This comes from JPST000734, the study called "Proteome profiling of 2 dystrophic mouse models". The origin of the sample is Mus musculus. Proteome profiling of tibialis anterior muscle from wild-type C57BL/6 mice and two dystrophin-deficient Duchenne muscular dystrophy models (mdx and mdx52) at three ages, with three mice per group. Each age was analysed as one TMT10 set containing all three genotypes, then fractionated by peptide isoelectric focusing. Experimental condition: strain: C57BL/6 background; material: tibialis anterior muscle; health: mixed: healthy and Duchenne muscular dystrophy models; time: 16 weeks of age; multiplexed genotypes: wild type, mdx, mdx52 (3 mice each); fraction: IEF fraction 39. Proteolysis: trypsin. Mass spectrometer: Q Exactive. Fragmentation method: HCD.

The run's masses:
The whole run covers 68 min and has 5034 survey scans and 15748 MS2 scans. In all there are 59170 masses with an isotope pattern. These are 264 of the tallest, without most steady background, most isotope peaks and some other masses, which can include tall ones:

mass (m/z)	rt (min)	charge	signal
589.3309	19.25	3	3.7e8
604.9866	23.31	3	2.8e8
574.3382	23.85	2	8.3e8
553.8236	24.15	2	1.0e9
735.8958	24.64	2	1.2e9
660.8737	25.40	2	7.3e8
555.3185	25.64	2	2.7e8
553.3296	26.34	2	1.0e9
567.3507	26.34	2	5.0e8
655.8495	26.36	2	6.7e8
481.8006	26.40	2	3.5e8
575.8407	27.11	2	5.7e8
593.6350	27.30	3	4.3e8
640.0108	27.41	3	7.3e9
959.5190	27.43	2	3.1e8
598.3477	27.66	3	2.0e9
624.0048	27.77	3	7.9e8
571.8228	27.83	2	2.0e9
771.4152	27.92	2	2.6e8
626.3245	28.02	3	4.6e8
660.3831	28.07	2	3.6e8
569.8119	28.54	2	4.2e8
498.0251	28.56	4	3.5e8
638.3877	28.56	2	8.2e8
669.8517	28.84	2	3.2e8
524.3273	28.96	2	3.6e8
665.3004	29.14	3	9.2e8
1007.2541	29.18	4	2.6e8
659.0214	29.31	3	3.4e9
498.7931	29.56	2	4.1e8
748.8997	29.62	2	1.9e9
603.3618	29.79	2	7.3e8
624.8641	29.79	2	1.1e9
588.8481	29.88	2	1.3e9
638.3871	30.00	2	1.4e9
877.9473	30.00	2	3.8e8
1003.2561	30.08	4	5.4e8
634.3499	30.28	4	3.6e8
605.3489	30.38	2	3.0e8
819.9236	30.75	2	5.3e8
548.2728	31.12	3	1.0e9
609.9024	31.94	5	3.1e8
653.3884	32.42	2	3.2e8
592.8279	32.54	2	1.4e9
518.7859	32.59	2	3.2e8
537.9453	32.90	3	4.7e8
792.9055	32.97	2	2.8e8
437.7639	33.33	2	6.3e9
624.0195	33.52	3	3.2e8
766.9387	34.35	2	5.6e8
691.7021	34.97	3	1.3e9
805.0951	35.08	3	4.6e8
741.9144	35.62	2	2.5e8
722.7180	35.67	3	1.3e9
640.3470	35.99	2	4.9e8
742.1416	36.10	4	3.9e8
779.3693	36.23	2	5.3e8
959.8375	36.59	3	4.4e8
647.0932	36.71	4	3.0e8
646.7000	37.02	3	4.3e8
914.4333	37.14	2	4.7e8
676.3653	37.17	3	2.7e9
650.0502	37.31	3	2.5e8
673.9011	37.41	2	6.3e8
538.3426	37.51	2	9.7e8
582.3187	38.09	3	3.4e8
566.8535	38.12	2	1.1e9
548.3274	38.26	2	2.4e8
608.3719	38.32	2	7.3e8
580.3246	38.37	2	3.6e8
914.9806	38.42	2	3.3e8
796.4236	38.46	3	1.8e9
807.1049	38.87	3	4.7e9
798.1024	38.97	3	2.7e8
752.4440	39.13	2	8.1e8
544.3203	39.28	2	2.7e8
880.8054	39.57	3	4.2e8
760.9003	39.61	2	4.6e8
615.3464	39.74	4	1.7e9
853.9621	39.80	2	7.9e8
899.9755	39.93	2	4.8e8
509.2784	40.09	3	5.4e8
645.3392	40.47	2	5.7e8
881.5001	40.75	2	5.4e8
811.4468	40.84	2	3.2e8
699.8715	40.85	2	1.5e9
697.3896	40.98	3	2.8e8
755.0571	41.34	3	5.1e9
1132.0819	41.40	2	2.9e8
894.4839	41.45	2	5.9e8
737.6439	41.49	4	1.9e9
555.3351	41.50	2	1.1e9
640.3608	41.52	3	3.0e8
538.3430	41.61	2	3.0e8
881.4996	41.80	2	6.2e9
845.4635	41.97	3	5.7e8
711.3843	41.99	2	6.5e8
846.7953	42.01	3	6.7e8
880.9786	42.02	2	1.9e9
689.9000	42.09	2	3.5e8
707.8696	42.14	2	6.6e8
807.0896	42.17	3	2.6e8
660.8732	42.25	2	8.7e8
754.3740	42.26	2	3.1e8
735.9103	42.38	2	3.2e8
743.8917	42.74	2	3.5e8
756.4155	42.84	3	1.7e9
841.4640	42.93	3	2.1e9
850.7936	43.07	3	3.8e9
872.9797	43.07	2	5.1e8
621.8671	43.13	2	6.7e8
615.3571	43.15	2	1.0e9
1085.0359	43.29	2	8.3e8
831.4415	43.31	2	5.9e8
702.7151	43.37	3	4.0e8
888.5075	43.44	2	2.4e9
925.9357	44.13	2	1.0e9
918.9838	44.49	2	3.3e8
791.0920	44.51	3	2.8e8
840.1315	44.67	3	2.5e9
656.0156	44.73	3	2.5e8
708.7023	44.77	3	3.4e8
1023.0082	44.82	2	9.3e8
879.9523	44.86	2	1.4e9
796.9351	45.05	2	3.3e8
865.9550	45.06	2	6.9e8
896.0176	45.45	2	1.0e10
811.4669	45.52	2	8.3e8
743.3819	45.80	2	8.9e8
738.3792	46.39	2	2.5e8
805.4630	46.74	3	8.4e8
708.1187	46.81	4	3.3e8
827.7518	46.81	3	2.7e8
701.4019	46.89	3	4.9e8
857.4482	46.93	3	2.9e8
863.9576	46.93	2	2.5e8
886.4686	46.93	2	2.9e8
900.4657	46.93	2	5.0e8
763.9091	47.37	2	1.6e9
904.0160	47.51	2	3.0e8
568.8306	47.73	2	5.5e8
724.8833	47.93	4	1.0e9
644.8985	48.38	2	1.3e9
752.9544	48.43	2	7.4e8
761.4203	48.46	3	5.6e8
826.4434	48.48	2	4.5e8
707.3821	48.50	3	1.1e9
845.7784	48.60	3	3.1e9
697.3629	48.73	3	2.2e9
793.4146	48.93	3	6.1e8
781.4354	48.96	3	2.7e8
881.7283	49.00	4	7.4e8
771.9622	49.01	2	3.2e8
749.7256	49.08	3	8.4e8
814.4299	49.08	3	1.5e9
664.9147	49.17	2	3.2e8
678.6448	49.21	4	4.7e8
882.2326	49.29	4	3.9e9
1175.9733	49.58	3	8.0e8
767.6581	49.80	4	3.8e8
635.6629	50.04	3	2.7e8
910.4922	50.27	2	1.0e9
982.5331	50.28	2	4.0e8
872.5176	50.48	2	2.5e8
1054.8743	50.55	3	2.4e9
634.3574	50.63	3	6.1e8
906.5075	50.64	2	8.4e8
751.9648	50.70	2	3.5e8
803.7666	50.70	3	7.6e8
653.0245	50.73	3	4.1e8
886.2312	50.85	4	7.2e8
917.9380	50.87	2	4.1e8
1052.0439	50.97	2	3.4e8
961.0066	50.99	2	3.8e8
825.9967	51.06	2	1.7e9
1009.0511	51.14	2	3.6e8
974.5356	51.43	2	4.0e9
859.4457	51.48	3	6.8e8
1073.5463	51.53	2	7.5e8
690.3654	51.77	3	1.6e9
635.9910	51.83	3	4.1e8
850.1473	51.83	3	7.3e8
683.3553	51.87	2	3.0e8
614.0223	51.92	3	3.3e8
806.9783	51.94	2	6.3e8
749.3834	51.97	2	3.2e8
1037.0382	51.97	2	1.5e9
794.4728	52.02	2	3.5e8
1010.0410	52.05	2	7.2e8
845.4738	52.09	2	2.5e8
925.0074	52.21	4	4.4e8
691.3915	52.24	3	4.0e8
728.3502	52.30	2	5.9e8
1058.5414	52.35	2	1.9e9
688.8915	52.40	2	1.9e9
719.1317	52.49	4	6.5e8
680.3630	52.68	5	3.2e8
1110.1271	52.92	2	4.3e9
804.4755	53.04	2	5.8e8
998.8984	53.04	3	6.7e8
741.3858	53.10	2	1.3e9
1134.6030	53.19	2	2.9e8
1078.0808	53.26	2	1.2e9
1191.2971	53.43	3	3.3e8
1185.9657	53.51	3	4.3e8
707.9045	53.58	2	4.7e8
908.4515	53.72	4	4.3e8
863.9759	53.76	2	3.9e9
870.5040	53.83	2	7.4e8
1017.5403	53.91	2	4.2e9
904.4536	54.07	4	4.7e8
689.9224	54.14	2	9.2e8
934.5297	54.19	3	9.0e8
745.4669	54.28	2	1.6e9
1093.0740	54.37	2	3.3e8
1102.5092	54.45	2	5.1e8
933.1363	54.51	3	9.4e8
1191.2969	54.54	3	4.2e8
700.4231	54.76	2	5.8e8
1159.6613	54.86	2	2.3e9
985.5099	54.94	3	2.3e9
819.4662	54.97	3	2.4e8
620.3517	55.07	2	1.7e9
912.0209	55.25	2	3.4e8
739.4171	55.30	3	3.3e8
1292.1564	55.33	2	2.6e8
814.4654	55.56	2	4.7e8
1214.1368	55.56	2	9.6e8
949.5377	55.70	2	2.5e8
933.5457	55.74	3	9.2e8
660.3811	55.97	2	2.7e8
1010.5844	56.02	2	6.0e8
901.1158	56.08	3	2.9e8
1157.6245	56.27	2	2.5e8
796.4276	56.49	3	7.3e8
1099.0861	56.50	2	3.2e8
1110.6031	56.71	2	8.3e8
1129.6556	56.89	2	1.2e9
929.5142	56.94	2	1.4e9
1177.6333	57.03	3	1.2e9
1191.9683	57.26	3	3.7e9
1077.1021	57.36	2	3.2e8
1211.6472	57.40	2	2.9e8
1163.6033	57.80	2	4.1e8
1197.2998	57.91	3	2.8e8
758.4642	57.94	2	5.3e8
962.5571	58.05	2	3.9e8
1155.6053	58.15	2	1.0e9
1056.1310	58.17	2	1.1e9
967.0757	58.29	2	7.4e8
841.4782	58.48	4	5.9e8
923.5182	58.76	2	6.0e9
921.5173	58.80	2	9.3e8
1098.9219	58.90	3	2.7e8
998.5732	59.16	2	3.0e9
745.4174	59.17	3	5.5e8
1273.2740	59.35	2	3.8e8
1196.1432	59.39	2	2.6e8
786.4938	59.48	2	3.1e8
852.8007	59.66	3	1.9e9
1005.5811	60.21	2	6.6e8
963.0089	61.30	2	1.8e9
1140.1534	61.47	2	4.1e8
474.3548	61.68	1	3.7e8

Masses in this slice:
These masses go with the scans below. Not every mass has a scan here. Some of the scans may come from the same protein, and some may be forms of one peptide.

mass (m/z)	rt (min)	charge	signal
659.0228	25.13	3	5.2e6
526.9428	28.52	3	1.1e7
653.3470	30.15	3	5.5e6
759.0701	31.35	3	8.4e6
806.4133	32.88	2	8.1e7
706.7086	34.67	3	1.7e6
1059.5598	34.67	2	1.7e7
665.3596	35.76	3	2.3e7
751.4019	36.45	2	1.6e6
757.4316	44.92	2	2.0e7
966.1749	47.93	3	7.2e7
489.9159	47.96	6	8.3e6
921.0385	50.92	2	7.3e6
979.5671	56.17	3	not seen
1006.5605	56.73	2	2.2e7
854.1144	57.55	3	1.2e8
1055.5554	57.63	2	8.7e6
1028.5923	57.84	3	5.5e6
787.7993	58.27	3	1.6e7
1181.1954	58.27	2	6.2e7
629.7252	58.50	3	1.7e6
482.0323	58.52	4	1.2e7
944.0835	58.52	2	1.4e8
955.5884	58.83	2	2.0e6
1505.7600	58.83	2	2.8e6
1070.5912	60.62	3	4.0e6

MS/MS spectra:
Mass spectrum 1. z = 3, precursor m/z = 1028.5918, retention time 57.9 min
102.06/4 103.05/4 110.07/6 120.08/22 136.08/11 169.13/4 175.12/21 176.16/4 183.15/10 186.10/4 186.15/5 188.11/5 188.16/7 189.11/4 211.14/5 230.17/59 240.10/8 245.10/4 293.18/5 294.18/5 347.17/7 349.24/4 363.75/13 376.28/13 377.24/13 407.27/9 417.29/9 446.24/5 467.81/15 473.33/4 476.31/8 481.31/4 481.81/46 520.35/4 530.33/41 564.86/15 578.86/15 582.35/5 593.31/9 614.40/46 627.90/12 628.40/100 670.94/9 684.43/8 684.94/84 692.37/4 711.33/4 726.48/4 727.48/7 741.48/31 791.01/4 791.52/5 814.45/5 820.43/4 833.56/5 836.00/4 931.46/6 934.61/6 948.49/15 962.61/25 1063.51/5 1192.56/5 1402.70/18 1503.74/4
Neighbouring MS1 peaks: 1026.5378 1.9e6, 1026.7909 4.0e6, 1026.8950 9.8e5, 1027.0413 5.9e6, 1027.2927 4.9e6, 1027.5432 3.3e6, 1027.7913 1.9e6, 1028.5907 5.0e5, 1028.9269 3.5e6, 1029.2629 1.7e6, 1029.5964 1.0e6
Assignment: (tmt)-FVK(tmt)EPPVLIVTPLEDQQVFVGDR, high, 99%
Annotated peaks:
* 102.06 = Imm-E
* 120.08 = Imm-F
* 175.12 = y1
* 183.15 = int PL-CO
* 211.14 = int PL
* 230.17 = whole tag
* 294.18 = int PPV
* 347.17 = y3
* 349.24 = a1
* 377.24 = b1
* 407.27 = int PPVL
* 417.29 = b3(2+)
* 446.24 = y4
* 476.31 = b2
* 481.81 = b4(2+)
* 520.35 = int PPVLI
* 530.33 = b5(2+)
* 578.86 = b6(2+)
* 593.31 = y5
* 628.40 = b7(2+)
* 684.94 = b8(2+)
* 692.37 = y6
* 711.33 = int PLEDQQ
* 741.48 = b9(2+)
* 791.01 = b10(2+)
* 791.52 = b10(2+) iso1
* 820.43 = y7
* 833.56 = b3
* 931.46 = y8-NH3
* 934.61 = a4
* 948.49 = y8
* 962.61 = b4
* 1063.51 = y9
* 1192.56 = y10
* 1402.70 = y12
* 1503.74 = y13

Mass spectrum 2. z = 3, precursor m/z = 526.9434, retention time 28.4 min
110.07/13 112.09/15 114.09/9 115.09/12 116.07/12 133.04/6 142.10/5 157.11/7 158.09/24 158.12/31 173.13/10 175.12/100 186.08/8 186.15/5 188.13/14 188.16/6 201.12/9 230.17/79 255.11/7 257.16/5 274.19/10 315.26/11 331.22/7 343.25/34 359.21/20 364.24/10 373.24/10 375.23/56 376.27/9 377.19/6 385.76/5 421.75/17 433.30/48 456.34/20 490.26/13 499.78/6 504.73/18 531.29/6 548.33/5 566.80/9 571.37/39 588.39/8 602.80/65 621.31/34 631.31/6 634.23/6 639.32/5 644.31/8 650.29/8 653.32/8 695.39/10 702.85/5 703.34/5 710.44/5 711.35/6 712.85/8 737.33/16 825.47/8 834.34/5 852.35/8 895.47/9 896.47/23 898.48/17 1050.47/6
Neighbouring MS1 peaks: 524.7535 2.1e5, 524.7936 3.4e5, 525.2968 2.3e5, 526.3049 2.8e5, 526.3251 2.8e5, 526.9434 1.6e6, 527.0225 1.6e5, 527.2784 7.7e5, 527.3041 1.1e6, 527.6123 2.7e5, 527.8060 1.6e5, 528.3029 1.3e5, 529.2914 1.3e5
Assignment: (tmt)-LLDRDSC(cam)DTVR, high, 99%
Annotated peaks:
* 112.09 = Imm-R-NH3
* 133.04 = Imm-C(cam)
* 157.11 = y1-H2O
* 158.09 = y1-NH3
* 173.13 = int TV-CO
* 175.12 = y1
* 201.12 = int TV
* 230.17 = whole tag
* 257.16 = y2-NH3
* 274.19 = y2
* 315.26 = a1
* 343.25 = b1
* 364.24 = b4(2+)
* 375.23 = y3
* 421.75 = b5(2+)
* 456.34 = b2
* 490.26 = y4
* 504.73 = y8(2+)
* 571.37 = b3
* 602.80 = b8(2+)
* 644.31 = b9-H2O(2+)
* 650.29 = y5
* 653.32 = b9(2+)
* 702.85 = b10(2+)
* 710.44 = b4-NH3
* 737.33 = y6
* 825.47 = b5-NH3
* 834.34 = y7-H2O
* 852.35 = y7

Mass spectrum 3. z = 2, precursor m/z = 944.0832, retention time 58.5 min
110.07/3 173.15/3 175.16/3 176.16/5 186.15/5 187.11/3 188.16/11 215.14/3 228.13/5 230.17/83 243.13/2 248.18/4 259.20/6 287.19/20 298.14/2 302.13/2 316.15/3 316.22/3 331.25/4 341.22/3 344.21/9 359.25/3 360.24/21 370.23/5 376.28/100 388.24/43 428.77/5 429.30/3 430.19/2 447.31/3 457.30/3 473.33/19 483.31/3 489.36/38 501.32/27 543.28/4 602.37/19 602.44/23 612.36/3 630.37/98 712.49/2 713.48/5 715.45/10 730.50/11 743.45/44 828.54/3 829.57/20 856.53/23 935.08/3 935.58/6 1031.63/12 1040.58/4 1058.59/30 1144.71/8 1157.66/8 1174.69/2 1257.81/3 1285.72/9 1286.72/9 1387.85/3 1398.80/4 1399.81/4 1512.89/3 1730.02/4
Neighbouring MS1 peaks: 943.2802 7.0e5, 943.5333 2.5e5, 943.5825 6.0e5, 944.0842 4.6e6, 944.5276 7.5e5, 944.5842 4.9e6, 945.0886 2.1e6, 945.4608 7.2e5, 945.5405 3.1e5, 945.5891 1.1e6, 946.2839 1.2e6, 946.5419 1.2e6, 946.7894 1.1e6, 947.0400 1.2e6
Assignment: (tmt)-GTIEILSDVQLIK(tmt), high, 99%
Annotated peaks:
* 215.14 = int TI
* 228.13 = int VQ
* 230.17 = whole tag
* 243.13 = int IE
* 259.20 = a1
* 287.19 = b1
* 298.14 = int LSD-H2O
* 302.13 = int SDV
* 316.15 = int LSD
* 341.22 = int VQL
* 359.25 = y1-NH3
* 360.24 = a2
* 370.23 = b2-H2O
* 376.28 = y1
* 388.24 = b2
* 430.19 = int SDVQ
* 473.33 = a3
* 483.31 = b3-H2O
* 489.36 = y2
* 501.32 = b3
* 602.37 = a4
* 602.44 = y3
* 612.36 = b4-H2O
* 630.37 = b4
* 712.49 = y4-H2O
* 713.48 = y4-NH3
* 715.45 = a5
* 730.50 = y4
* 743.45 = b5
* 828.54 = a6
* 829.57 = y5
* 856.53 = b6
* 935.08 = p-H2O(2+)
* 935.58 = p-NH3(2+)
* 1031.63 = y7
* 1040.58 = b8-H2O
* 1058.59 = b8
* 1144.71 = y8
* 1157.66 = b9
* 1285.72 = b10
* 1286.72 = b10 iso1
* 1398.80 = b11
* 1399.81 = b11 iso1

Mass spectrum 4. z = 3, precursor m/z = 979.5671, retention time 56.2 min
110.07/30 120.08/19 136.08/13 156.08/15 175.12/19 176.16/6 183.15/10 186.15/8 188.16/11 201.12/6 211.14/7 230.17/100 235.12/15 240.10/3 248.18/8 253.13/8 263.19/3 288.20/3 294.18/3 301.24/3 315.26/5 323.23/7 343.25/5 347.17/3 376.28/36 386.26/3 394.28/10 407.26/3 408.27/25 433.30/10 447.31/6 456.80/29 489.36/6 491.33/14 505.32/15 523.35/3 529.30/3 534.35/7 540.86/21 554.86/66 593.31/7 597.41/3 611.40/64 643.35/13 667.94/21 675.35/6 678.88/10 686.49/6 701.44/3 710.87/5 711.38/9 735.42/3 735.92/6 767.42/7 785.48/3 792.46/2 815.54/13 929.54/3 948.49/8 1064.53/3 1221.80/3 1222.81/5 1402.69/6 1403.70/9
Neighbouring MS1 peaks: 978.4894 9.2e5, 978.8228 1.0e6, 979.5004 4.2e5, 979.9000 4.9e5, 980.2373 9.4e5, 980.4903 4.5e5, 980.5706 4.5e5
Compared with scan 1, the neutral mass is about 147.07 Da lighter. Shared peaks include scan 1's y1, y3, y5, y8 and y12. Moved by the same mass, divided by the ion's charge: scan 1's b3 to 686.49 (b2 here), b4 to 815.54 (b3 here), b4(2+) to 408.27 (b3(2+) here), b5(2+) to 456.80 (b4(2+) here), b6(2+) to 505.32 (b5(2+) here).
Assignment: (tmt)-VK(tmt)EPPVLIVTPLEDQQVFVGDR, high, 99%
Annotated peaks:
* 120.08 = Imm-F
* 175.12 = y1
* 230.17 = whole tag
* 294.18 = int PPV
* 301.24 = a1
* 347.17 = y3
* 407.26 = int PPVL
* 408.27 = b3(2+)
* 456.80 = b4(2+)
* 505.32 = b5(2+)
* 554.86 = b6(2+)
* 593.31 = y5
* 611.40 = b7(2+)
* 667.94 = b8(2+)
* 686.49 = b2
* 815.54 = b3
* 948.49 = y8
* 1221.80 = b7
* 1402.69 = y12
* 1403.70 = y12 iso1

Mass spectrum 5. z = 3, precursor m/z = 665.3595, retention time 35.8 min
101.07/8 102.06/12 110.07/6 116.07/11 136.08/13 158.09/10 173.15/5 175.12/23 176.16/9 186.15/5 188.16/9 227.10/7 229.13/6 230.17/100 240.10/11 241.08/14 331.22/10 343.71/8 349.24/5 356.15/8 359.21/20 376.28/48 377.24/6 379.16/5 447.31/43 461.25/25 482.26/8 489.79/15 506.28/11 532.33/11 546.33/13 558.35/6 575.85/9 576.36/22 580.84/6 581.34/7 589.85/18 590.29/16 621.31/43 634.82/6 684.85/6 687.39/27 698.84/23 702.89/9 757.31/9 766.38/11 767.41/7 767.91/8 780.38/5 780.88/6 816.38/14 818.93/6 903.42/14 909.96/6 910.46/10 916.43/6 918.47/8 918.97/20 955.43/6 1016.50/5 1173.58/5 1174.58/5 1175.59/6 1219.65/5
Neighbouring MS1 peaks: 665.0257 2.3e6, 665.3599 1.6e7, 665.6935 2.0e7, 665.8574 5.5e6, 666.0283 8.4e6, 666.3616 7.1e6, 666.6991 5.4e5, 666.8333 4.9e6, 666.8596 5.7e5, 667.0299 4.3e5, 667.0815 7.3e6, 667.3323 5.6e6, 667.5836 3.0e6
Assignment: (tmt)-EFDK(tmt)LSPEESQAR, high, 99%
Annotated peaks:
* 101.07 = Imm-Q
* 102.06 = Imm-E
* 158.09 = y1-NH3
* 175.12 = y1
* 229.13 = y2-NH3
* 230.17 = whole tag
* 331.22 = a1
* 356.15 = int PEE
* 359.21 = b1
* 461.25 = y4
* 489.79 = b4(2+)
* 506.28 = b2
* 546.33 = b5(2+)
* 580.84 = b6-H2O(2+)
* 581.34 = b6-H2O(2+) iso1
* 589.85 = b6(2+)
* 590.29 = y5
* 621.31 = b3
* 687.39 = y10(2+)
* 702.89 = b8(2+)
* 767.41 = b9(2+)
* 767.91 = b9(2+) iso1
* 816.38 = y7
* 903.42 = y8
* 1016.50 = y9

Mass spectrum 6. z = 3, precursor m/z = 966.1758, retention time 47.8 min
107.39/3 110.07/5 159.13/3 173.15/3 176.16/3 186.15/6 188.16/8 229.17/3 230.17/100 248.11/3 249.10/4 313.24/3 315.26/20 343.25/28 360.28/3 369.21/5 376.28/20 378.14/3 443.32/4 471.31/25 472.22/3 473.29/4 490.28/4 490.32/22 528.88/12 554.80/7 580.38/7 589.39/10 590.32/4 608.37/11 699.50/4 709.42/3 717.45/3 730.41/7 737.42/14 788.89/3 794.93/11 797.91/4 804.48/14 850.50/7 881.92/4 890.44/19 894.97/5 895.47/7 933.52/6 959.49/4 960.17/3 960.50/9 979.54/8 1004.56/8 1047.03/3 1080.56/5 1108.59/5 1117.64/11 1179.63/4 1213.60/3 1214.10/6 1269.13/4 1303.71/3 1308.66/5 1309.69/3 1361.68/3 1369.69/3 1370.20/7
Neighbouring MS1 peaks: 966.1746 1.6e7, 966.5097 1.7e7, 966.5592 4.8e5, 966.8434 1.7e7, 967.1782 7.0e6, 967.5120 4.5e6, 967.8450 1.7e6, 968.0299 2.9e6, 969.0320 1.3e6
Assignment: (tmt)-IQHELEEAEERADIAESQVNK(tmt), low, 50%; else (tmt)-LQHELEEAEERADIAESQVNK(tmt), low, 50%
Leucine and isoleucine cannot be told apart here.
Annotated peaks (first sequence):
* 110.07 = Imm-H
* 230.17 = whole tag
* 315.26 = a1
* 343.25 = b1
* 369.21 = b4(2+)
* 376.28 = y1
* 443.32 = a2
* 471.31 = b2
* 472.22 = int ERAD
* 473.29 = y2-NH3
* 490.28 = b6(2+)
* 490.32 = y2
* 554.80 = b7(2+)
* 580.38 = a3
* 589.39 = y3
* 590.32 = b8(2+)
* 608.37 = b3
* 709.42 = a4
* 717.45 = y4
* 730.41 = y11(2+)
* 737.42 = b4
* 788.89 = b11-NH3(2+)
* 794.93 = y12(2+)
* 804.48 = y5
* 850.50 = b5
* 881.92 = b13-NH3(2+)
* 890.44 = b13(2+)
* 894.97 = y14(2+)
* 895.47 = y14(2+) iso1
* 933.52 = y6
* 959.49 = y15(2+)
* 960.17 = p-H2O(3+)
* 960.50 = p-NH3(3+)
* 979.54 = b6
* 1004.56 = y7
* 1047.03 = b16(2+)
* 1080.56 = y17(2+)
* 1108.59 = b7
* 1117.64 = y8
* 1179.63 = b8
* 1213.60 = y19(2+)
* 1214.10 = y19(2+) iso1
* 1269.13 = y20-NH3(2+)
* 1303.71 = y10
* 1308.66 = b9

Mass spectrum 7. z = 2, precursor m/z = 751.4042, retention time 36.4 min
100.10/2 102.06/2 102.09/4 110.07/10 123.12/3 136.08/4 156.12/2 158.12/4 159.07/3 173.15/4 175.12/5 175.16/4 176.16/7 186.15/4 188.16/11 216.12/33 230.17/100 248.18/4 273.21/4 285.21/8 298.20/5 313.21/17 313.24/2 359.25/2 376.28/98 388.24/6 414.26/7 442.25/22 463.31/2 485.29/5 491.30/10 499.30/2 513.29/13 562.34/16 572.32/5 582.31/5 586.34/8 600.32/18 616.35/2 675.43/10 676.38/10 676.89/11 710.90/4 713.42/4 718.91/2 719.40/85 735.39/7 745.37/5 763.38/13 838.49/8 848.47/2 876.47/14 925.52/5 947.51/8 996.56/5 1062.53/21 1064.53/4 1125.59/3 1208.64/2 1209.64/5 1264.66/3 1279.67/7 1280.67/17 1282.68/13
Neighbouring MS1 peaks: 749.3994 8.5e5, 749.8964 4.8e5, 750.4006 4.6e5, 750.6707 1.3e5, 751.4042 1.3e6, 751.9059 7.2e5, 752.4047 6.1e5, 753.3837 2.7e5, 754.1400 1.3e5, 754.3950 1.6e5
Assignment: (tmt)-M(ox)EASYLADK(tmt), high, 99%
Annotated peaks:
* 102.06 = Imm-E
* 136.08 = Imm-Y
* 230.17 = whole tag
* 359.25 = y1-NH3
* 376.28 = y1
* 442.25 = b2-CH4SO
* 491.30 = y2
* 513.29 = b3-CH4SO
* 562.34 = y3
* 600.32 = b4-CH4SO
* 675.43 = y4
* 719.40 = p-CH4SO(2+)
* 763.38 = b5-CH4SO
* 838.49 = y5
* 876.47 = b6-CH4SO
* 925.52 = y6
* 947.51 = b7-CH4SO
* 996.56 = y7
* 1062.53 = b8-CH4SO
* 1125.59 = y8

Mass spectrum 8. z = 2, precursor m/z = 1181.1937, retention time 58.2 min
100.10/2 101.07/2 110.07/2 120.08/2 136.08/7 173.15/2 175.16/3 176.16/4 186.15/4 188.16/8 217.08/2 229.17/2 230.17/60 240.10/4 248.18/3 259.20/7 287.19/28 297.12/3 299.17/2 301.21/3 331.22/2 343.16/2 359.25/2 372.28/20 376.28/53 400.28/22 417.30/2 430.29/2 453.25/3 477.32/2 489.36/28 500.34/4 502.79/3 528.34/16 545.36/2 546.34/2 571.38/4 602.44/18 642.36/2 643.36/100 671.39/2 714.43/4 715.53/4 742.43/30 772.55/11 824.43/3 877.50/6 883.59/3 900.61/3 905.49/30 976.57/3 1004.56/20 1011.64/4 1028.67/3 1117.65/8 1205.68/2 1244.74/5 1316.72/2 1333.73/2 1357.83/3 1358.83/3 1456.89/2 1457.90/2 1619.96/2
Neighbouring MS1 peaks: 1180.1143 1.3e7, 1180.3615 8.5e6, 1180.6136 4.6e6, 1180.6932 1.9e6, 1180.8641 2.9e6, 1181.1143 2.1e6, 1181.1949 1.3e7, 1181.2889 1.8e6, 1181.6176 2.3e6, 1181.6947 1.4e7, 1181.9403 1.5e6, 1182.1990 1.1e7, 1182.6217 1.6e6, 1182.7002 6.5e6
Assignment: (tmt)-GIQDVYVLSEQQGLLLK(tmt), high, 99%
Annotated peaks:
* 101.07 = Imm-Q
* 136.08 = Imm-Y
* 217.08 = int SE
* 230.17 = whole tag
* 259.20 = a1
* 287.19 = b1
* 299.17 = int QGL
* 343.16 = int QDV
* 359.25 = y1-NH3
* 372.28 = a2
* 376.28 = y1
* 400.28 = b2
* 489.36 = y2
* 500.34 = a3
* 528.34 = b3
* 602.44 = y3
* 643.36 = b4
* 714.43 = a5
* 715.53 = y4
* 742.43 = b5
* 772.55 = y5
* 877.50 = a6
* 883.59 = y6-NH3
* 900.61 = y6
* 905.49 = b6
* 976.57 = a7
* 1004.56 = b7
* 1011.64 = y7-NH3
* 1028.67 = y7
* 1117.65 = b8
* 1244.74 = y9
* 1333.73 = b10
* 1357.83 = y10
* 1358.83 = y10 iso1
* 1456.89 = y11
* 1457.90 = y11 iso1
* 1619.96 = y12

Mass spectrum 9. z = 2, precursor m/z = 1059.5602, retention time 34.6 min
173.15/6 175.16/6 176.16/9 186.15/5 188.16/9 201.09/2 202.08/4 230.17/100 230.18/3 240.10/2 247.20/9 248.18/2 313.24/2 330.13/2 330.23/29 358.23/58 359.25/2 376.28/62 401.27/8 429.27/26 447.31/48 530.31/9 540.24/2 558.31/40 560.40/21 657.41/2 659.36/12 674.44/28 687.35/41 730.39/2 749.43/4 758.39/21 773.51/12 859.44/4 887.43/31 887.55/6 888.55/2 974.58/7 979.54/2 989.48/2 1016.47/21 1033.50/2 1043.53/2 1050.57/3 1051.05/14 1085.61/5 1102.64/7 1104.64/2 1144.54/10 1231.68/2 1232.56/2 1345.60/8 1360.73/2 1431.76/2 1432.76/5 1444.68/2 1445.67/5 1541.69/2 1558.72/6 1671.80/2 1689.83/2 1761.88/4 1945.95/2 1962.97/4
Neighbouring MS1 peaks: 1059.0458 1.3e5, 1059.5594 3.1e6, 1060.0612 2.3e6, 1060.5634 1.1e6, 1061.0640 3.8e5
Assignment: (tmt)-QAEEAEEQSNVNLAK(tmt), high, 99%
Annotated peaks:
* 201.09 = int AE
* 202.08 = int SN
* 230.17 = whole tag
* 330.13 = int AEE
* 330.23 = a1
* 358.23 = b1
* 359.25 = y1-NH3
* 376.28 = y1
* 401.27 = a2
* 429.27 = b2
* 447.31 = y2
* 530.31 = a3
* 558.31 = b3
* 560.40 = y3
* 657.41 = y4-NH3
* 659.36 = a4
* 674.44 = y4
* 687.35 = b4
* 730.39 = a5
* 758.39 = b5
* 773.51 = y5
* 859.44 = a6
* 887.43 = b6
* 887.55 = y6
* 974.58 = y7
* 1016.47 = b7
* 1051.05 = p-NH3(2+)
* 1085.61 = y8-NH3
* 1102.64 = y8
* 1144.54 = b8
* 1231.68 = y9
* 1345.60 = b10
* 1360.73 = y10
* 1431.76 = y11
* 1444.68 = b11
* 1541.69 = b12-NH3
* 1558.72 = b12
* 1671.80 = b13

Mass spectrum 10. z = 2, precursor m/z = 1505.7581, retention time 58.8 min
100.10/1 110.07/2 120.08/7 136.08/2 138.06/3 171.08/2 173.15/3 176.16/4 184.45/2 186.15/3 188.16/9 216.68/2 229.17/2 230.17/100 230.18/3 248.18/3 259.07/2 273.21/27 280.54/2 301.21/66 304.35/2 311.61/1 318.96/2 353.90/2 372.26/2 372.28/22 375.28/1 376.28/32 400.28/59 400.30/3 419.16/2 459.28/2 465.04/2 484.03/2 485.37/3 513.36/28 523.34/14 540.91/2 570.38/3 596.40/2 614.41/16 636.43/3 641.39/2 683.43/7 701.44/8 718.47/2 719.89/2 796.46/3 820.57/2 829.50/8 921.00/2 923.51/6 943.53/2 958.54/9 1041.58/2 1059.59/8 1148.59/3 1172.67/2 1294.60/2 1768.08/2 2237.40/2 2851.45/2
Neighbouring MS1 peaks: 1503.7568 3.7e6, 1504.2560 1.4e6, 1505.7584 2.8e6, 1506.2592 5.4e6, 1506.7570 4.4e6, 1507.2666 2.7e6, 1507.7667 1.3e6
Assignment: (tmt)-AVLTSQETLFGGSDC(cam)TGNFC(cam)LFK(tmt), high, 99%
Annotated peaks:
* 120.08 = Imm-F
* 230.17 = whole tag
* 273.21 = a1
* 301.21 = b1
* 372.28 = a2
* 376.28 = y1
* 400.28 = b2
* 485.37 = a3
* 513.36 = b3
* 523.34 = y2
* 596.40 = b4-H2O
* 614.41 = b4
* 636.43 = y3
* 683.43 = b5-H2O
* 701.44 = b5
* 796.46 = y4
* 829.50 = b6
* 943.53 = y5
* 958.54 = b7
* 1041.58 = b8-H2O
* 1059.59 = b8
* 1172.67 = b9

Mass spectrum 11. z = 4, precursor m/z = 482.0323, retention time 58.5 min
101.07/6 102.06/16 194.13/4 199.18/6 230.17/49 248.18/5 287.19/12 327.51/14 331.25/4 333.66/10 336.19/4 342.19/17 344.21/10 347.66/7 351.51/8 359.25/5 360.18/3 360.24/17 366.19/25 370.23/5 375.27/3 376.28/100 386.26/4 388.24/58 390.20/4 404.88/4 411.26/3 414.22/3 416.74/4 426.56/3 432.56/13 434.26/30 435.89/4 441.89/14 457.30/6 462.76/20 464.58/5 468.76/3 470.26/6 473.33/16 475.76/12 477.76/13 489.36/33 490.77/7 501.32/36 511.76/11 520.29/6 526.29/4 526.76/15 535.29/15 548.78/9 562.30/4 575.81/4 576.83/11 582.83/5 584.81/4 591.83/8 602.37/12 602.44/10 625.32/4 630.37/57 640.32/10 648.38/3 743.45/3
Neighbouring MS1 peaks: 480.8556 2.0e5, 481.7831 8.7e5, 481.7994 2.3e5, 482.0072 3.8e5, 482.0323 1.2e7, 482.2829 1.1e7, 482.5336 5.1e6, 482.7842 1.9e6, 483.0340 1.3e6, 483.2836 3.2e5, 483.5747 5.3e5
Against scan 3, the neutral mass is about 37.95 Da heavier. Shared peaks include scan 3's b1, b2, b3, b4, b5, y1, y2 and y3.
Assignment: (tmt)-GTIEILSDVQLIK(tmt) with a calcium ion in place of two protons (+37.947 Da) (unlocalised), fairly high, 90%
Annotated peaks:
* 101.07 = Imm-Q
* 102.06 = Imm-E
* 230.17 = whole tag
* 287.19 = b1
* 359.25 = y1-NH3
* 360.24 = a2
* 370.23 = b2-H2O
* 376.28 = y1
* 388.24 = b2
* 473.33 = a3
* 489.36 = y2
* 501.32 = b3
* 526.29 = y7-H2O(2+)
* 535.29 = y7(2+)
* 582.83 = y8-H2O(2+)
* 591.83 = y8(2+)
* 602.37 = a4
* 602.44 = y3
* 630.37 = b4
* 648.38 = y9(2+)
* 743.45 = b5

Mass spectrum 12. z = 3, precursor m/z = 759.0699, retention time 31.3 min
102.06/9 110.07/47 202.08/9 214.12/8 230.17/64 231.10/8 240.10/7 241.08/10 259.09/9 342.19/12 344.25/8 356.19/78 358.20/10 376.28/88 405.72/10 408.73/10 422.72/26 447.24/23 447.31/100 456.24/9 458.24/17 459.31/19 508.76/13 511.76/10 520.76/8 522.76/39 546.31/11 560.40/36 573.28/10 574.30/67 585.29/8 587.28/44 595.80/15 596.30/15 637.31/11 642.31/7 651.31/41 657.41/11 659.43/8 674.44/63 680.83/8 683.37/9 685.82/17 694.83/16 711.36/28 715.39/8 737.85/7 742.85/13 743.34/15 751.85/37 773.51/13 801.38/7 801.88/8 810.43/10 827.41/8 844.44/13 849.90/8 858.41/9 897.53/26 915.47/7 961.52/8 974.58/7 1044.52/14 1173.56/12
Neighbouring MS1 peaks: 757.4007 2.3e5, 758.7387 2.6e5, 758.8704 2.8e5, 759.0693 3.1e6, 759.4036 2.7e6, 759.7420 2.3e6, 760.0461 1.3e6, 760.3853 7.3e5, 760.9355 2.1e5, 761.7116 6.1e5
Against scan 9, this peptide measures about 157.08 Da heavier. Shared peaks include that scan's y1, y2, y3, y4, y5 and y7. Moved by the same mass: that scan's b3 to 715.39 (b4 here), b4 to 844.44 (b5 here), b5 to 915.47 (b6 here), b6 to 1044.52 (b7 here), b7 to 1173.56 (b8 here).
Assignment: (tmt)-RQ(deam)AEEAEEQSNVNLAK(tmt), fairly high, 95%
Annotated peaks:
* 102.06 = Imm-E
* 202.08 = int SN
* 214.12 = int NV
* 230.17 = whole tag
* 231.10 = int EE-CO
* 241.08 = int EE-H2O
* 259.09 = int EE
* 358.20 = b4(2+)
* 376.28 = y1
* 422.72 = b5(2+)
* 447.31 = y2
* 458.24 = b6(2+)
* 522.76 = b7(2+)
* 560.40 = y3
* 587.28 = b8(2+)
* 642.31 = b9-H2O(2+)
* 651.31 = b9(2+)
* 657.41 = y4-NH3
* 674.44 = y4
* 685.82 = b10-H2O(2+)
* 694.83 = b10(2+)
* 715.39 = b4
* 742.85 = b11-H2O(2+)
* 743.34 = b11-NH3(2+)
* 751.85 = b11(2+)
* 773.51 = y5
* 801.38 = b12(2+)
* 801.88 = b12(2+) iso1
* 827.41 = b5-NH3
* 844.44 = b5
* 849.90 = b13-NH3(2+)
* 858.41 = b13(2+)
* 915.47 = b6
* 974.58 = y7
* 1044.52 = b7
* 1173.56 = b8

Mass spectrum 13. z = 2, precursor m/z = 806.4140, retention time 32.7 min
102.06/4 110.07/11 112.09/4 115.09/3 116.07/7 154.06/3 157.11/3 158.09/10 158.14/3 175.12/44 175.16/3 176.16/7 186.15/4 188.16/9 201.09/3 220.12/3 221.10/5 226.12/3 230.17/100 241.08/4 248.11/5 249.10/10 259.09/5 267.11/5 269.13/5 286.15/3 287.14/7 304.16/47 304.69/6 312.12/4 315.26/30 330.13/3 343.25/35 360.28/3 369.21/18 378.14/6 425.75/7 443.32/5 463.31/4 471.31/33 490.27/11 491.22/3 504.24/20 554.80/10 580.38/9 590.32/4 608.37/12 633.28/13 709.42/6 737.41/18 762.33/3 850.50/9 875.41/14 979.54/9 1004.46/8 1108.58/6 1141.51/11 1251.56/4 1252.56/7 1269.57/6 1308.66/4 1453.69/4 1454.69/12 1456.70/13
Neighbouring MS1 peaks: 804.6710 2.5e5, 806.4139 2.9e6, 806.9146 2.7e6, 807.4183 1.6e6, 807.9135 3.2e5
Assignment: (tmt)-IQHELEEAEER, low, 50%; else (tmt)-LQHELEEAEER, low, 50%
Leucine and isoleucine cannot be told apart here.
Annotated peaks (first sequence):
* 102.06 = Imm-E
* 110.07 = Imm-H
* 112.09 = Imm-R-NH3
* 157.11 = y1-H2O
* 158.09 = y1-NH3
* 175.12 = y1
* 201.09 = int EA
* 230.17 = whole tag
* 241.08 = int EE-H2O
* 249.10 = int HE-H2O
* 259.09 = int EE
* 267.11 = int HE
* 286.15 = y2-H2O
* 287.14 = y2-NH3
* 304.16 = y2
* 312.12 = int EEA-H2O
* 315.26 = a1
* 330.13 = int EEA
* 343.25 = b1
* 425.75 = b5(2+)
* 443.32 = a2
* 471.31 = b2
* 490.27 = b6(2+)
* 504.24 = y4
* 554.80 = b7(2+)
* 580.38 = a3
* 590.32 = b8(2+)
* 608.37 = b3
* 633.28 = y5
* 709.42 = a4
* 737.41 = b4
* 762.33 = y6
* 850.50 = b5
* 875.41 = y7
* 979.54 = b6
* 1004.46 = y8
* 1108.58 = b7
* 1141.51 = y9
* 1251.56 = y10-H2O
* 1252.56 = y10-NH3
* 1269.57 = y10
* 1308.66 = b9

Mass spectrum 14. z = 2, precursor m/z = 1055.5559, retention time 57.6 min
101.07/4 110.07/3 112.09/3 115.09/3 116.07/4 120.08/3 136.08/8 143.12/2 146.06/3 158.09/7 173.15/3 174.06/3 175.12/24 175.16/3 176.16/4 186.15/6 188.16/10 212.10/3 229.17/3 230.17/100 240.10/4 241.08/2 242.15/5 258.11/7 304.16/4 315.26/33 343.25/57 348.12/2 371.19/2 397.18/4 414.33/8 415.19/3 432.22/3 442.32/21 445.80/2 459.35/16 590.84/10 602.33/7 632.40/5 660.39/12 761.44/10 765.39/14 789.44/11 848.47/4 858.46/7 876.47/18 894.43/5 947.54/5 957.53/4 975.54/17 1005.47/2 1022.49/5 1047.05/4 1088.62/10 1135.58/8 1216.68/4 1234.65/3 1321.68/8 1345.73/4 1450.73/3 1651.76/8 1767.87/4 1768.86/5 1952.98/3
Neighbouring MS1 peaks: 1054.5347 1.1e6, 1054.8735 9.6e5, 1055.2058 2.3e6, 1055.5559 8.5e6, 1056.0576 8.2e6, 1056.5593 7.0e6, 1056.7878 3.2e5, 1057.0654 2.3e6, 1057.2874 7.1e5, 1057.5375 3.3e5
Assignment: (tmt)-LVW(diox)ESVLQEYGLQER, fairly high, 90%
Annotated peaks:
* 101.07 = Imm-Q
* 112.09 = Imm-R-NH3
* 136.08 = Imm-Y
* 158.09 = y1-NH3
* 175.12 = y1
* 230.17 = whole tag
* 240.10 = int QE-H2O
* 242.15 = int LQ
* 258.11 = int QE
* 304.16 = y2
* 315.26 = a1
* 343.25 = b1
* 348.12 = int W(diox)E
* 371.19 = int LQE
* 414.33 = a2
* 415.19 = y3-NH3
* 432.22 = y3
* 442.32 = b2
* 602.33 = y5
* 632.40 = a3
* 660.39 = b3
* 761.44 = a4
* 765.39 = y6
* 789.44 = b4
* 848.47 = a5
* 858.46 = b5-H2O
* 876.47 = b5
* 894.43 = y7
* 947.54 = a6
* 957.53 = b6-H2O
* 975.54 = b6
* 1005.47 = y8-NH3
* 1022.49 = y8
* 1047.05 = p-NH3(2+)
* 1088.62 = b7
* 1135.58 = y9
* 1216.68 = b8
* 1234.65 = y10
* 1321.68 = y11
* 1345.73 = b9
* 1450.73 = y12
* 1651.76 = y13-NH3
* 1767.87 = y14
* 1768.86 = y14 iso1

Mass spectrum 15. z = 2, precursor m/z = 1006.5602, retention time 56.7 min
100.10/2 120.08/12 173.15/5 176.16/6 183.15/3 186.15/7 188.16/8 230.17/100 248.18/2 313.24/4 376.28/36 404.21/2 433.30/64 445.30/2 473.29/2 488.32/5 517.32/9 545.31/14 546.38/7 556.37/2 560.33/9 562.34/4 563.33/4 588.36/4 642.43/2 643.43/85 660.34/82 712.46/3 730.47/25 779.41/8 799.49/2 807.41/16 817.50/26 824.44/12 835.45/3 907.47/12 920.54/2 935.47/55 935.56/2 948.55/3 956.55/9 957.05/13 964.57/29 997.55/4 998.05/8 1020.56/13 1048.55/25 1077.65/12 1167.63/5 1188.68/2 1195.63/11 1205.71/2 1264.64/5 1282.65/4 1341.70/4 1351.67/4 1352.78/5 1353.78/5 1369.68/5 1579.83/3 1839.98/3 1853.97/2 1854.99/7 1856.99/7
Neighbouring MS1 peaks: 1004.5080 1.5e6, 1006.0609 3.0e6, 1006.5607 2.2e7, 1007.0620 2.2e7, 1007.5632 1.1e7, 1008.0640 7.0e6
Assignment: (tmt)-SK(succ)DFQLFSSPLGK(tmt), fairly high, 90%
Annotated peaks:
* 120.08 = Imm-F
* 230.17 = whole tag
* 376.28 = y1
* 433.30 = y2
* 517.32 = a2
* 545.31 = b2
* 546.38 = y3
* 643.43 = y4
* 660.34 = b3
* 712.46 = y5-H2O
* 730.47 = y5
* 779.41 = a4
* 799.49 = y6-H2O
* 807.41 = b4
* 817.50 = y6
* 907.47 = a5
* 935.47 = b5
* 964.57 = y7
* 997.55 = p-H2O(2+)
* 998.05 = p-NH3(2+)
* 1020.56 = a6
* 1048.55 = b6
* 1077.65 = y8
* 1167.63 = a7
* 1188.68 = y9-NH3
* 1195.63 = b7
* 1205.71 = y9
* 1264.64 = b8-H2O
* 1282.65 = b8
* 1341.70 = a9
* 1351.67 = b9-H2O
* 1352.78 = y10
* 1353.78 = y10 iso1
* 1369.68 = b9
* 1579.83 = b11

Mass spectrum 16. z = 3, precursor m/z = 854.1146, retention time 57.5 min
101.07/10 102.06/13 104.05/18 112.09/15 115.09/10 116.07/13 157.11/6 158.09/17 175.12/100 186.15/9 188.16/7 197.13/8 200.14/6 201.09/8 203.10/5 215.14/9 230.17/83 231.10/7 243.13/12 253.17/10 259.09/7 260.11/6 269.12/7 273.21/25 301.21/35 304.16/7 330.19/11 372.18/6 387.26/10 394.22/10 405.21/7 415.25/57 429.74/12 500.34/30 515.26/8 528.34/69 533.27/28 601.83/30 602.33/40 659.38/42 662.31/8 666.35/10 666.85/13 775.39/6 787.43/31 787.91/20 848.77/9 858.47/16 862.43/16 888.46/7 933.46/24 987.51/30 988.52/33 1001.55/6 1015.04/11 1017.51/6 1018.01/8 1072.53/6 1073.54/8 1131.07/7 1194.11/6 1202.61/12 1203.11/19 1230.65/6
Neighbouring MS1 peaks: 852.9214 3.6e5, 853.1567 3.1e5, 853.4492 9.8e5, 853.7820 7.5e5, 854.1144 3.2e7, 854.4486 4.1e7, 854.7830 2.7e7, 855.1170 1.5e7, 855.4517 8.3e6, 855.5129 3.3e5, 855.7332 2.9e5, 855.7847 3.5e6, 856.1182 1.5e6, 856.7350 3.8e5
Assignment: (tmt)-ANLMQAEIEELRASLEQTER, high, 99%
Annotated peaks:
* 101.07 = Imm-Q
* 102.06 = Imm-E
* 104.05 = Imm-M
* 112.09 = Imm-R-NH3
* 157.11 = y1-H2O
* 158.09 = y1-NH3
* 175.12 = y1
* 201.09 = int AE
* 203.10 = int TE-CO
* 215.14 = int EI-CO
* 230.17 = whole tag
* 231.10 = int TE
* 243.13 = int EI
* 259.09 = int EE
* 260.11 = int MQ
* 273.21 = a1
* 301.21 = b1
* 304.16 = y2
* 372.18 = int EIE
* 387.26 = a2
* 405.21 = y3
* 415.25 = b2
* 500.34 = a3
* 515.26 = y4-H2O
* 528.34 = b3
* 533.27 = y4
* 601.83 = y10(2+)
* 602.33 = y10(2+) iso1
* 659.38 = b4
* 662.31 = y5
* 666.35 = y11(2+)
* 666.85 = y11(2+) iso1
* 775.39 = y6
* 787.43 = b5
* 858.47 = b6
* 862.43 = y7
* 933.46 = y8
* 987.51 = b7
* 988.52 = b7 iso1
* 1072.53 = y9-NH3
* 1073.54 = y18(2+)

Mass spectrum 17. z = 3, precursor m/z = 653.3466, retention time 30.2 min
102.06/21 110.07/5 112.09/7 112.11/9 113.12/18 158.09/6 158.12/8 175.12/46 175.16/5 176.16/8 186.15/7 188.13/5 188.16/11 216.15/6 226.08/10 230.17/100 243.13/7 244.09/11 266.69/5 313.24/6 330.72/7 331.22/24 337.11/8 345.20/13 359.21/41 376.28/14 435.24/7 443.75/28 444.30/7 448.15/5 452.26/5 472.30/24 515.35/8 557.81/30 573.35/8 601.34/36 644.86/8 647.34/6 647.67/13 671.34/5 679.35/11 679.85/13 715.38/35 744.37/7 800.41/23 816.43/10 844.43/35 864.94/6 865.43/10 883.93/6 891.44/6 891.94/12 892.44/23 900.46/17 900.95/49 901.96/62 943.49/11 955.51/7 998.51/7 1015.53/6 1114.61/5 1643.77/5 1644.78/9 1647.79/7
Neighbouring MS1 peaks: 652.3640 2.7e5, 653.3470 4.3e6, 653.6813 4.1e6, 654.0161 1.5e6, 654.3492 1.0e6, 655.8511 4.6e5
Assignment: (tmt)-ELENEVEN(-nh3)EQK(tmt)R, low, 60%; else (tmt)-ELENEVENEQ(-nh3)K(tmt)R, very low, 10%
Same sequence; the site is what is uncertain.
Annotated peaks (first sequence):
* 102.06 = Imm-E
* 112.09 = Imm-R-NH3
* 158.09 = y1-NH3
* 175.12 = y1
* 226.08 = int EN-H2O
* 230.17 = whole tag
* 243.13 = int LE
* 244.09 = int EN
* 266.69 = y2(2+)
* 330.72 = y3(2+)
* 331.22 = a1
* 359.21 = b1
* 435.24 = y5-NH3(2+)
* 443.75 = y5(2+)
* 444.30 = a2
* 472.30 = b2
* 515.35 = y2-NH3
* 557.81 = y7(2+)
* 573.35 = a3
* 601.34 = b3
* 647.34 = p-H2O(3+)
* 647.67 = p-NH3(3+)
* 679.35 = y9(2+)
* 679.85 = y9(2+) iso1
* 715.38 = b4
* 800.41 = y11(2+)
* 816.43 = a5
* 844.43 = b5
* 943.49 = b6
* 998.51 = y6-NH3
* 1015.53 = y6
* 1114.61 = y7

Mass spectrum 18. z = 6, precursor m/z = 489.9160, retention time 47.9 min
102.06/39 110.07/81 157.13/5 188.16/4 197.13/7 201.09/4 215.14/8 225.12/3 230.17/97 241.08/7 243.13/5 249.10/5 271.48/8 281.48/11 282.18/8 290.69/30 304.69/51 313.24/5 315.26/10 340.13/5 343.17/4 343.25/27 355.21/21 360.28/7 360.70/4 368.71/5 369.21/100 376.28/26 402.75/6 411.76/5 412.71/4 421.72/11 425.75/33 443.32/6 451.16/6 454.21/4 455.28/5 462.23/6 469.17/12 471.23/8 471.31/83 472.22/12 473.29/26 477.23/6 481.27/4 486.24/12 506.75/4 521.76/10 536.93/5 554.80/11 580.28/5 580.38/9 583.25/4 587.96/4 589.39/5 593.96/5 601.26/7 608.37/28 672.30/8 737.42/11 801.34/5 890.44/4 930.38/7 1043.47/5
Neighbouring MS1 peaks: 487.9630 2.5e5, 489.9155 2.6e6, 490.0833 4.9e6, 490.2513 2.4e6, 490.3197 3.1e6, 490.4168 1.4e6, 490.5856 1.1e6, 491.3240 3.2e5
Assignment: (tmt)-IQHELEEAEERADIAESQVNK(tmt) with a calcium ion in place of two protons (+37.947 Da) (unlocalised), low, 45%; else (tmt)-LQHELEEAEERADIAESQVNK(tmt) + a calcium ion in place of two protons (+37.947 Da) (site open), low, 45%
Leucine and isoleucine cannot be told apart here.
Annotated peaks (first sequence):
* 102.06 = Imm-E
* 110.07 = Imm-H
* 201.09 = int EA
* 215.14 = int EL-CO
* 225.12 = int EL-H2O
* 230.17 = whole tag
* 243.13 = int EL
* 304.69 = b3(2+)
* 315.26 = a1
* 343.17 = int RAD
* 343.25 = b1
* 360.70 = b4-NH3(2+)
* 369.21 = b4(2+)
* 376.28 = y1
* 425.75 = b5(2+)
* 443.32 = a2
* 471.31 = b2
* 472.22 = int ERAD
* 473.29 = y2-NH3
* 477.23 = y6-H2O(2+)
* 481.27 = b6-H2O(2+)
* 486.24 = y6(2+)
* 521.76 = y7(2+)
* 554.80 = b7(2+)
* 580.38 = a3
* 589.39 = y3
* 593.96 = b13(3+)
* 608.37 = b3
* 737.42 = b4
* 890.44 = b13(2+)

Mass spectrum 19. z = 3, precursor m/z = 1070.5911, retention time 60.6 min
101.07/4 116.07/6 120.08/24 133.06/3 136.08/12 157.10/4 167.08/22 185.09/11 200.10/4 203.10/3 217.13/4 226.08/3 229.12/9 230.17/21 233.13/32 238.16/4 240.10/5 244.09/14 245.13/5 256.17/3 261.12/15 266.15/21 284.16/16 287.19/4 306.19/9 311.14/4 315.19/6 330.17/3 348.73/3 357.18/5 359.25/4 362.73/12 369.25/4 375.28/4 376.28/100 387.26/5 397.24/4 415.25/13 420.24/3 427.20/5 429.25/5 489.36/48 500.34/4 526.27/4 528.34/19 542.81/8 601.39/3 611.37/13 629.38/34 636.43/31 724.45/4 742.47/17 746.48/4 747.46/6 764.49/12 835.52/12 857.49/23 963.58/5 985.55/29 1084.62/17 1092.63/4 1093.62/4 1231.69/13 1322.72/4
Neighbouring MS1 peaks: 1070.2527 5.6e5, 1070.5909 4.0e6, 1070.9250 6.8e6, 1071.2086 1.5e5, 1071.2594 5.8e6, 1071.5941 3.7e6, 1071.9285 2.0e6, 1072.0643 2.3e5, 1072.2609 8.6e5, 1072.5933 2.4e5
Assignment: (tmt)-GQLTIDQVFPYPSVLSE(me)EQAQFLK(tmt), medium, 80%; else (tmt)-GQLTIDQVFPYPSVLSEE(me)QAQFLK(tmt), very low, 10%
Same sequence; the site is what is uncertain.
Annotated peaks (first sequence):
* 101.07 = Imm-Q
* 120.08 = Imm-F
* 136.08 = Imm-Y
* 157.10 = int PS-CO
* 167.08 = int PS-H2O
* 185.09 = int PS
* 200.10 = int QA
* 217.13 = int FP-CO
* 229.12 = int ID
* 230.17 = whole tag
* 233.13 = int PY-CO
* 244.09 = int DQ
* 245.13 = int FP
* 261.12 = int PY
* 266.15 = int PSV-H2O
* 284.16 = int PSV
* 287.19 = b1
* 330.17 = int TID
* 357.18 = int IDQ
* 359.25 = y1-NH3
* 376.28 = y1
* 387.26 = a2
* 397.24 = b2-H2O
* 415.25 = b2
* 489.36 = y2
* 500.34 = a3
* 528.34 = b3
* 601.39 = a4
* 611.37 = b4-H2O
* 629.38 = b4
* 636.43 = y3
* 724.45 = b5-H2O
* 742.47 = b5
* 746.48 = y4-H2O
* 747.46 = y4-NH3
* 764.49 = y4
* 835.52 = y5
* 857.49 = b6
* 963.58 = y6
* 985.55 = b7
* 1084.62 = b8
* 1092.63 = y7
* 1231.69 = b9
* 1322.72 = y9

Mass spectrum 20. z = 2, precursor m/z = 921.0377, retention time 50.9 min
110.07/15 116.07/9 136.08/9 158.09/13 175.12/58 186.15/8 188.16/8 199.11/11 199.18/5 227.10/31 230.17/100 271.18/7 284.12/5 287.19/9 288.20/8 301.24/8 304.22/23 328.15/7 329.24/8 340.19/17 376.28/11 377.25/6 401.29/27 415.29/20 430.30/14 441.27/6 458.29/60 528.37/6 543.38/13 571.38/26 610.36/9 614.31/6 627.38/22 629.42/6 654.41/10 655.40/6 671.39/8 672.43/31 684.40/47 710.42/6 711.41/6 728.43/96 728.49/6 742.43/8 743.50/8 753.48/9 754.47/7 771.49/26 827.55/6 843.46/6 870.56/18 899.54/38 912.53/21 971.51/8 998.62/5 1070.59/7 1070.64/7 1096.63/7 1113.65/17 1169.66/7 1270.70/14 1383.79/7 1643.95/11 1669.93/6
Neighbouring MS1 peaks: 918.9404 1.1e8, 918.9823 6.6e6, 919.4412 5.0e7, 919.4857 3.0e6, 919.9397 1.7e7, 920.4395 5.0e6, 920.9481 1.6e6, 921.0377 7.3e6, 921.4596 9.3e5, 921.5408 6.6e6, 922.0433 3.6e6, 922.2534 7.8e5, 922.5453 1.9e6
Assignment: (tmt)-VSTLTPVADTPELLR, medium, 75%
Annotated peaks:
* 158.09 = y1-NH3
* 175.12 = y1
* 230.17 = whole tag
* 271.18 = y2-NH3
* 288.20 = y2
* 301.24 = a1
* 328.15 = int TPE
* 329.24 = b1
* 340.19 = int PEL
* 401.29 = y3
* 610.36 = y5-NH3
* 627.38 = y5
* 710.42 = y6-H2O
* 711.41 = y6-NH3
* 728.43 = y6
* 843.46 = y7
* 912.53 = p-NH3(2+)

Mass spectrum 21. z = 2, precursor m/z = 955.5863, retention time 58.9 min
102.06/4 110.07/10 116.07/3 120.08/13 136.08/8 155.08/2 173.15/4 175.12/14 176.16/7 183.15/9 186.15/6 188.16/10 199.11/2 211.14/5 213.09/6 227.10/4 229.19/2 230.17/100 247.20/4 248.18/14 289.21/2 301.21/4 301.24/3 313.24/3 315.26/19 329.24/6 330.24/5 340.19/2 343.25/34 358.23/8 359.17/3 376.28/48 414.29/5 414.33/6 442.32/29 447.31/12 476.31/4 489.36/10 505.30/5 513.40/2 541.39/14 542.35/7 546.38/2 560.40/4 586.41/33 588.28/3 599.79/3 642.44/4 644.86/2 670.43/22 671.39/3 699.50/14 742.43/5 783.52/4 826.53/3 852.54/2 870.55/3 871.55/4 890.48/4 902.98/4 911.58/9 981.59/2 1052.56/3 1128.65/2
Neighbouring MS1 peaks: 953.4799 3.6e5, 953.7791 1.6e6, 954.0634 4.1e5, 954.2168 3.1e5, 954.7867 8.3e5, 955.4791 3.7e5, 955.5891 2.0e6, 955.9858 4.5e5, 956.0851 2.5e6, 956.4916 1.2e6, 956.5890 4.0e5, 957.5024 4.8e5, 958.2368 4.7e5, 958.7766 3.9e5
Assignment: no peptide assigned

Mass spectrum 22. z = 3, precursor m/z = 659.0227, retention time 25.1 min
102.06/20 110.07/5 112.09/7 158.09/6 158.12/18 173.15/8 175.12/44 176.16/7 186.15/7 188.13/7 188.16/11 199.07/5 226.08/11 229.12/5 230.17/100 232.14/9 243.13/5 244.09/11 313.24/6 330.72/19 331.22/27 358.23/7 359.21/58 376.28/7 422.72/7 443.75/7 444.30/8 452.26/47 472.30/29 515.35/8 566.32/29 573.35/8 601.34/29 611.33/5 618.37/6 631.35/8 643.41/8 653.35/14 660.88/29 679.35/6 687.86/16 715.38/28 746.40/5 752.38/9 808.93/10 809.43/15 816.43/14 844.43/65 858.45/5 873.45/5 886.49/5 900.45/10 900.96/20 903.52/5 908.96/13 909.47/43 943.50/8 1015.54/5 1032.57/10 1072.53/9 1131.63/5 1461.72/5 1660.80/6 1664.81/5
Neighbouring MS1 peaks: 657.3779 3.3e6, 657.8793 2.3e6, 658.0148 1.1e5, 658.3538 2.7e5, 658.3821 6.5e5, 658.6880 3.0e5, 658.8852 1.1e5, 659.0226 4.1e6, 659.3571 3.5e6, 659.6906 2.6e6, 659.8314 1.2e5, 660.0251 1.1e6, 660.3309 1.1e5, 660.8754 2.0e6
Assignment: (tmt)-ELENEVENEQK(tmt)R, high, 99%
Annotated peaks:
* 102.06 = Imm-E
* 112.09 = Imm-R-NH3
* 158.09 = y1-NH3
* 175.12 = y1
* 226.08 = int EN-H2O
* 229.12 = int EV
* 230.17 = whole tag
* 243.13 = int LE
* 244.09 = int EN
* 330.72 = y3(2+)
* 331.22 = a1
* 359.21 = b1
* 443.75 = y5-NH3(2+)
* 444.30 = a2
* 452.26 = y5(2+)
* 472.30 = b2
* 515.35 = y2-NH3
* 566.32 = y7(2+)
* 573.35 = a3
* 601.34 = b3
* 643.41 = y3-NH3
* 653.35 = p-NH3(3+)
* 679.35 = y9-NH3(2+)
* 687.86 = y9(2+)
* 715.38 = b4
* 752.38 = y10(2+)
* 808.93 = y11(2+)
* 809.43 = y11(2+) iso1
* 816.43 = a5
* 844.43 = b5
* 886.49 = y5-NH3
* 903.52 = y5
* 943.50 = b6
* 1015.54 = y6-NH3
* 1032.57 = y6
* 1072.53 = b7
* 1131.63 = y7

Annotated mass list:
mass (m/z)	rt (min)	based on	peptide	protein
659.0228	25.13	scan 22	(tmt)-ELENEVENEQK(tmt)R	Myh4
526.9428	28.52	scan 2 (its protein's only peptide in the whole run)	(tmt)-LLDRDSC(cam)DTVR	Hspbp1 (rests on one peptide)
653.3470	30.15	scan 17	(tmt)-ELENEVEN(-nh3)EQK(tmt)R (uncertain)	Myh4, if the peptide is right
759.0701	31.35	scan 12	(tmt)-RQ(deam)AEEAEEQSNVNLAK(tmt)	Myh4 (or a close relative)
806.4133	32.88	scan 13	(tmt)-IQHELEEAEER (I or L uncertain)	Myh4 (or a close relative)
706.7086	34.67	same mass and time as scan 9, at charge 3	(tmt)-QAEEAEEQSNVNLAK(tmt)	Myh4 (or a close relative)
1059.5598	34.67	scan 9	(tmt)-QAEEAEEQSNVNLAK(tmt)	Myh4 (or a close relative)
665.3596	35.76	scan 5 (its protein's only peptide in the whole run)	(tmt)-EFDK(tmt)LSPEESQAR	Rcn3 (rests on one peptide)
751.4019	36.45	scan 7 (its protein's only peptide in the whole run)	(tmt)-M(ox)EASYLADK(tmt)	Gcc1 (rests on one peptide)
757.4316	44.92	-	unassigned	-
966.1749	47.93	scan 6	(tmt)-IQHELEEAEERADIAESQVNK(tmt) (I or L uncertain)	Myh4 (or a close relative)
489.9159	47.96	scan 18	(tmt)-IQHELEEAEERADIAESQVNK(tmt) with a calcium ion in place of two protons (+37.947 Da) (unlocalised) (I or L uncertain)	Myh4 (or a close relative)
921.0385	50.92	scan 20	(tmt)-VSTLTPVADTPELLR (uncertain)	-
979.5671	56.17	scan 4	(tmt)-VK(tmt)EPPVLIVTPLEDQQVFVGDR	Mybpc2
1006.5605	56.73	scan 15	(tmt)-SK(succ)DFQLFSSPLGK(tmt)	Tf
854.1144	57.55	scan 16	(tmt)-ANLMQAEIEELRASLEQTER	Myh4
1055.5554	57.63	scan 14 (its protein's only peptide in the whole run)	(tmt)-LVW(diox)ESVLQEYGLQER	Smco1 (rests on one peptide)
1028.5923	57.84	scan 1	(tmt)-FVK(tmt)EPPVLIVTPLEDQQVFVGDR	Mybpc2
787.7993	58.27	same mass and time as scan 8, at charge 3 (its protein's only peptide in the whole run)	(tmt)-GIQDVYVLSEQQGLLLK(tmt)	Mvp (rests on one peptide)
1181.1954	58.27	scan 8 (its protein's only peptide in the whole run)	(tmt)-GIQDVYVLSEQQGLLLK(tmt)	Mvp (rests on one peptide)
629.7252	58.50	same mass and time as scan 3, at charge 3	(tmt)-GTIEILSDVQLIK(tmt)	Rplp0
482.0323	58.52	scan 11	(tmt)-GTIEILSDVQLIK(tmt) with a calcium ion in place of two protons (+37.947 Da); the site is not settled	Rplp0
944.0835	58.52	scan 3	(tmt)-GTIEILSDVQLIK(tmt)	Rplp0
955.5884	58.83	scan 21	unassigned	-
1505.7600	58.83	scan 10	(tmt)-AVLTSQETLFGGSDC(cam)TGNFC(cam)LFK(tmt)	Tf
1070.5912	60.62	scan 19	(tmt)-GQLTIDQVFPYPSVLSE(me)EQAQFLK(tmt) (site uncertain)	Acadvl

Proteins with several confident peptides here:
- Scans 1 and 4: 2 peptides of Myosin-binding protein C, fast-type (Mybpc2, Q5XKE0). These scans cover residues 335-357 of its 1136 residues.
- Scans 6, 9, 12, 13, 16, 18 and 22: 6 peptides of Myosin-4 (Myh4, Q5SX39). These scans cover residues 1682-1701, 1825-1836, 1884-1899 and 1903-1923 of its 1939 residues. 4 of the peptides could also come from a close relative. Scan 17 may belong here too.
- Scans 10 and 15: 2 peptides of Serotransferrin (Tf, Q921I1). These scans cover residues 298-310 and 619-641 of its 697 residues.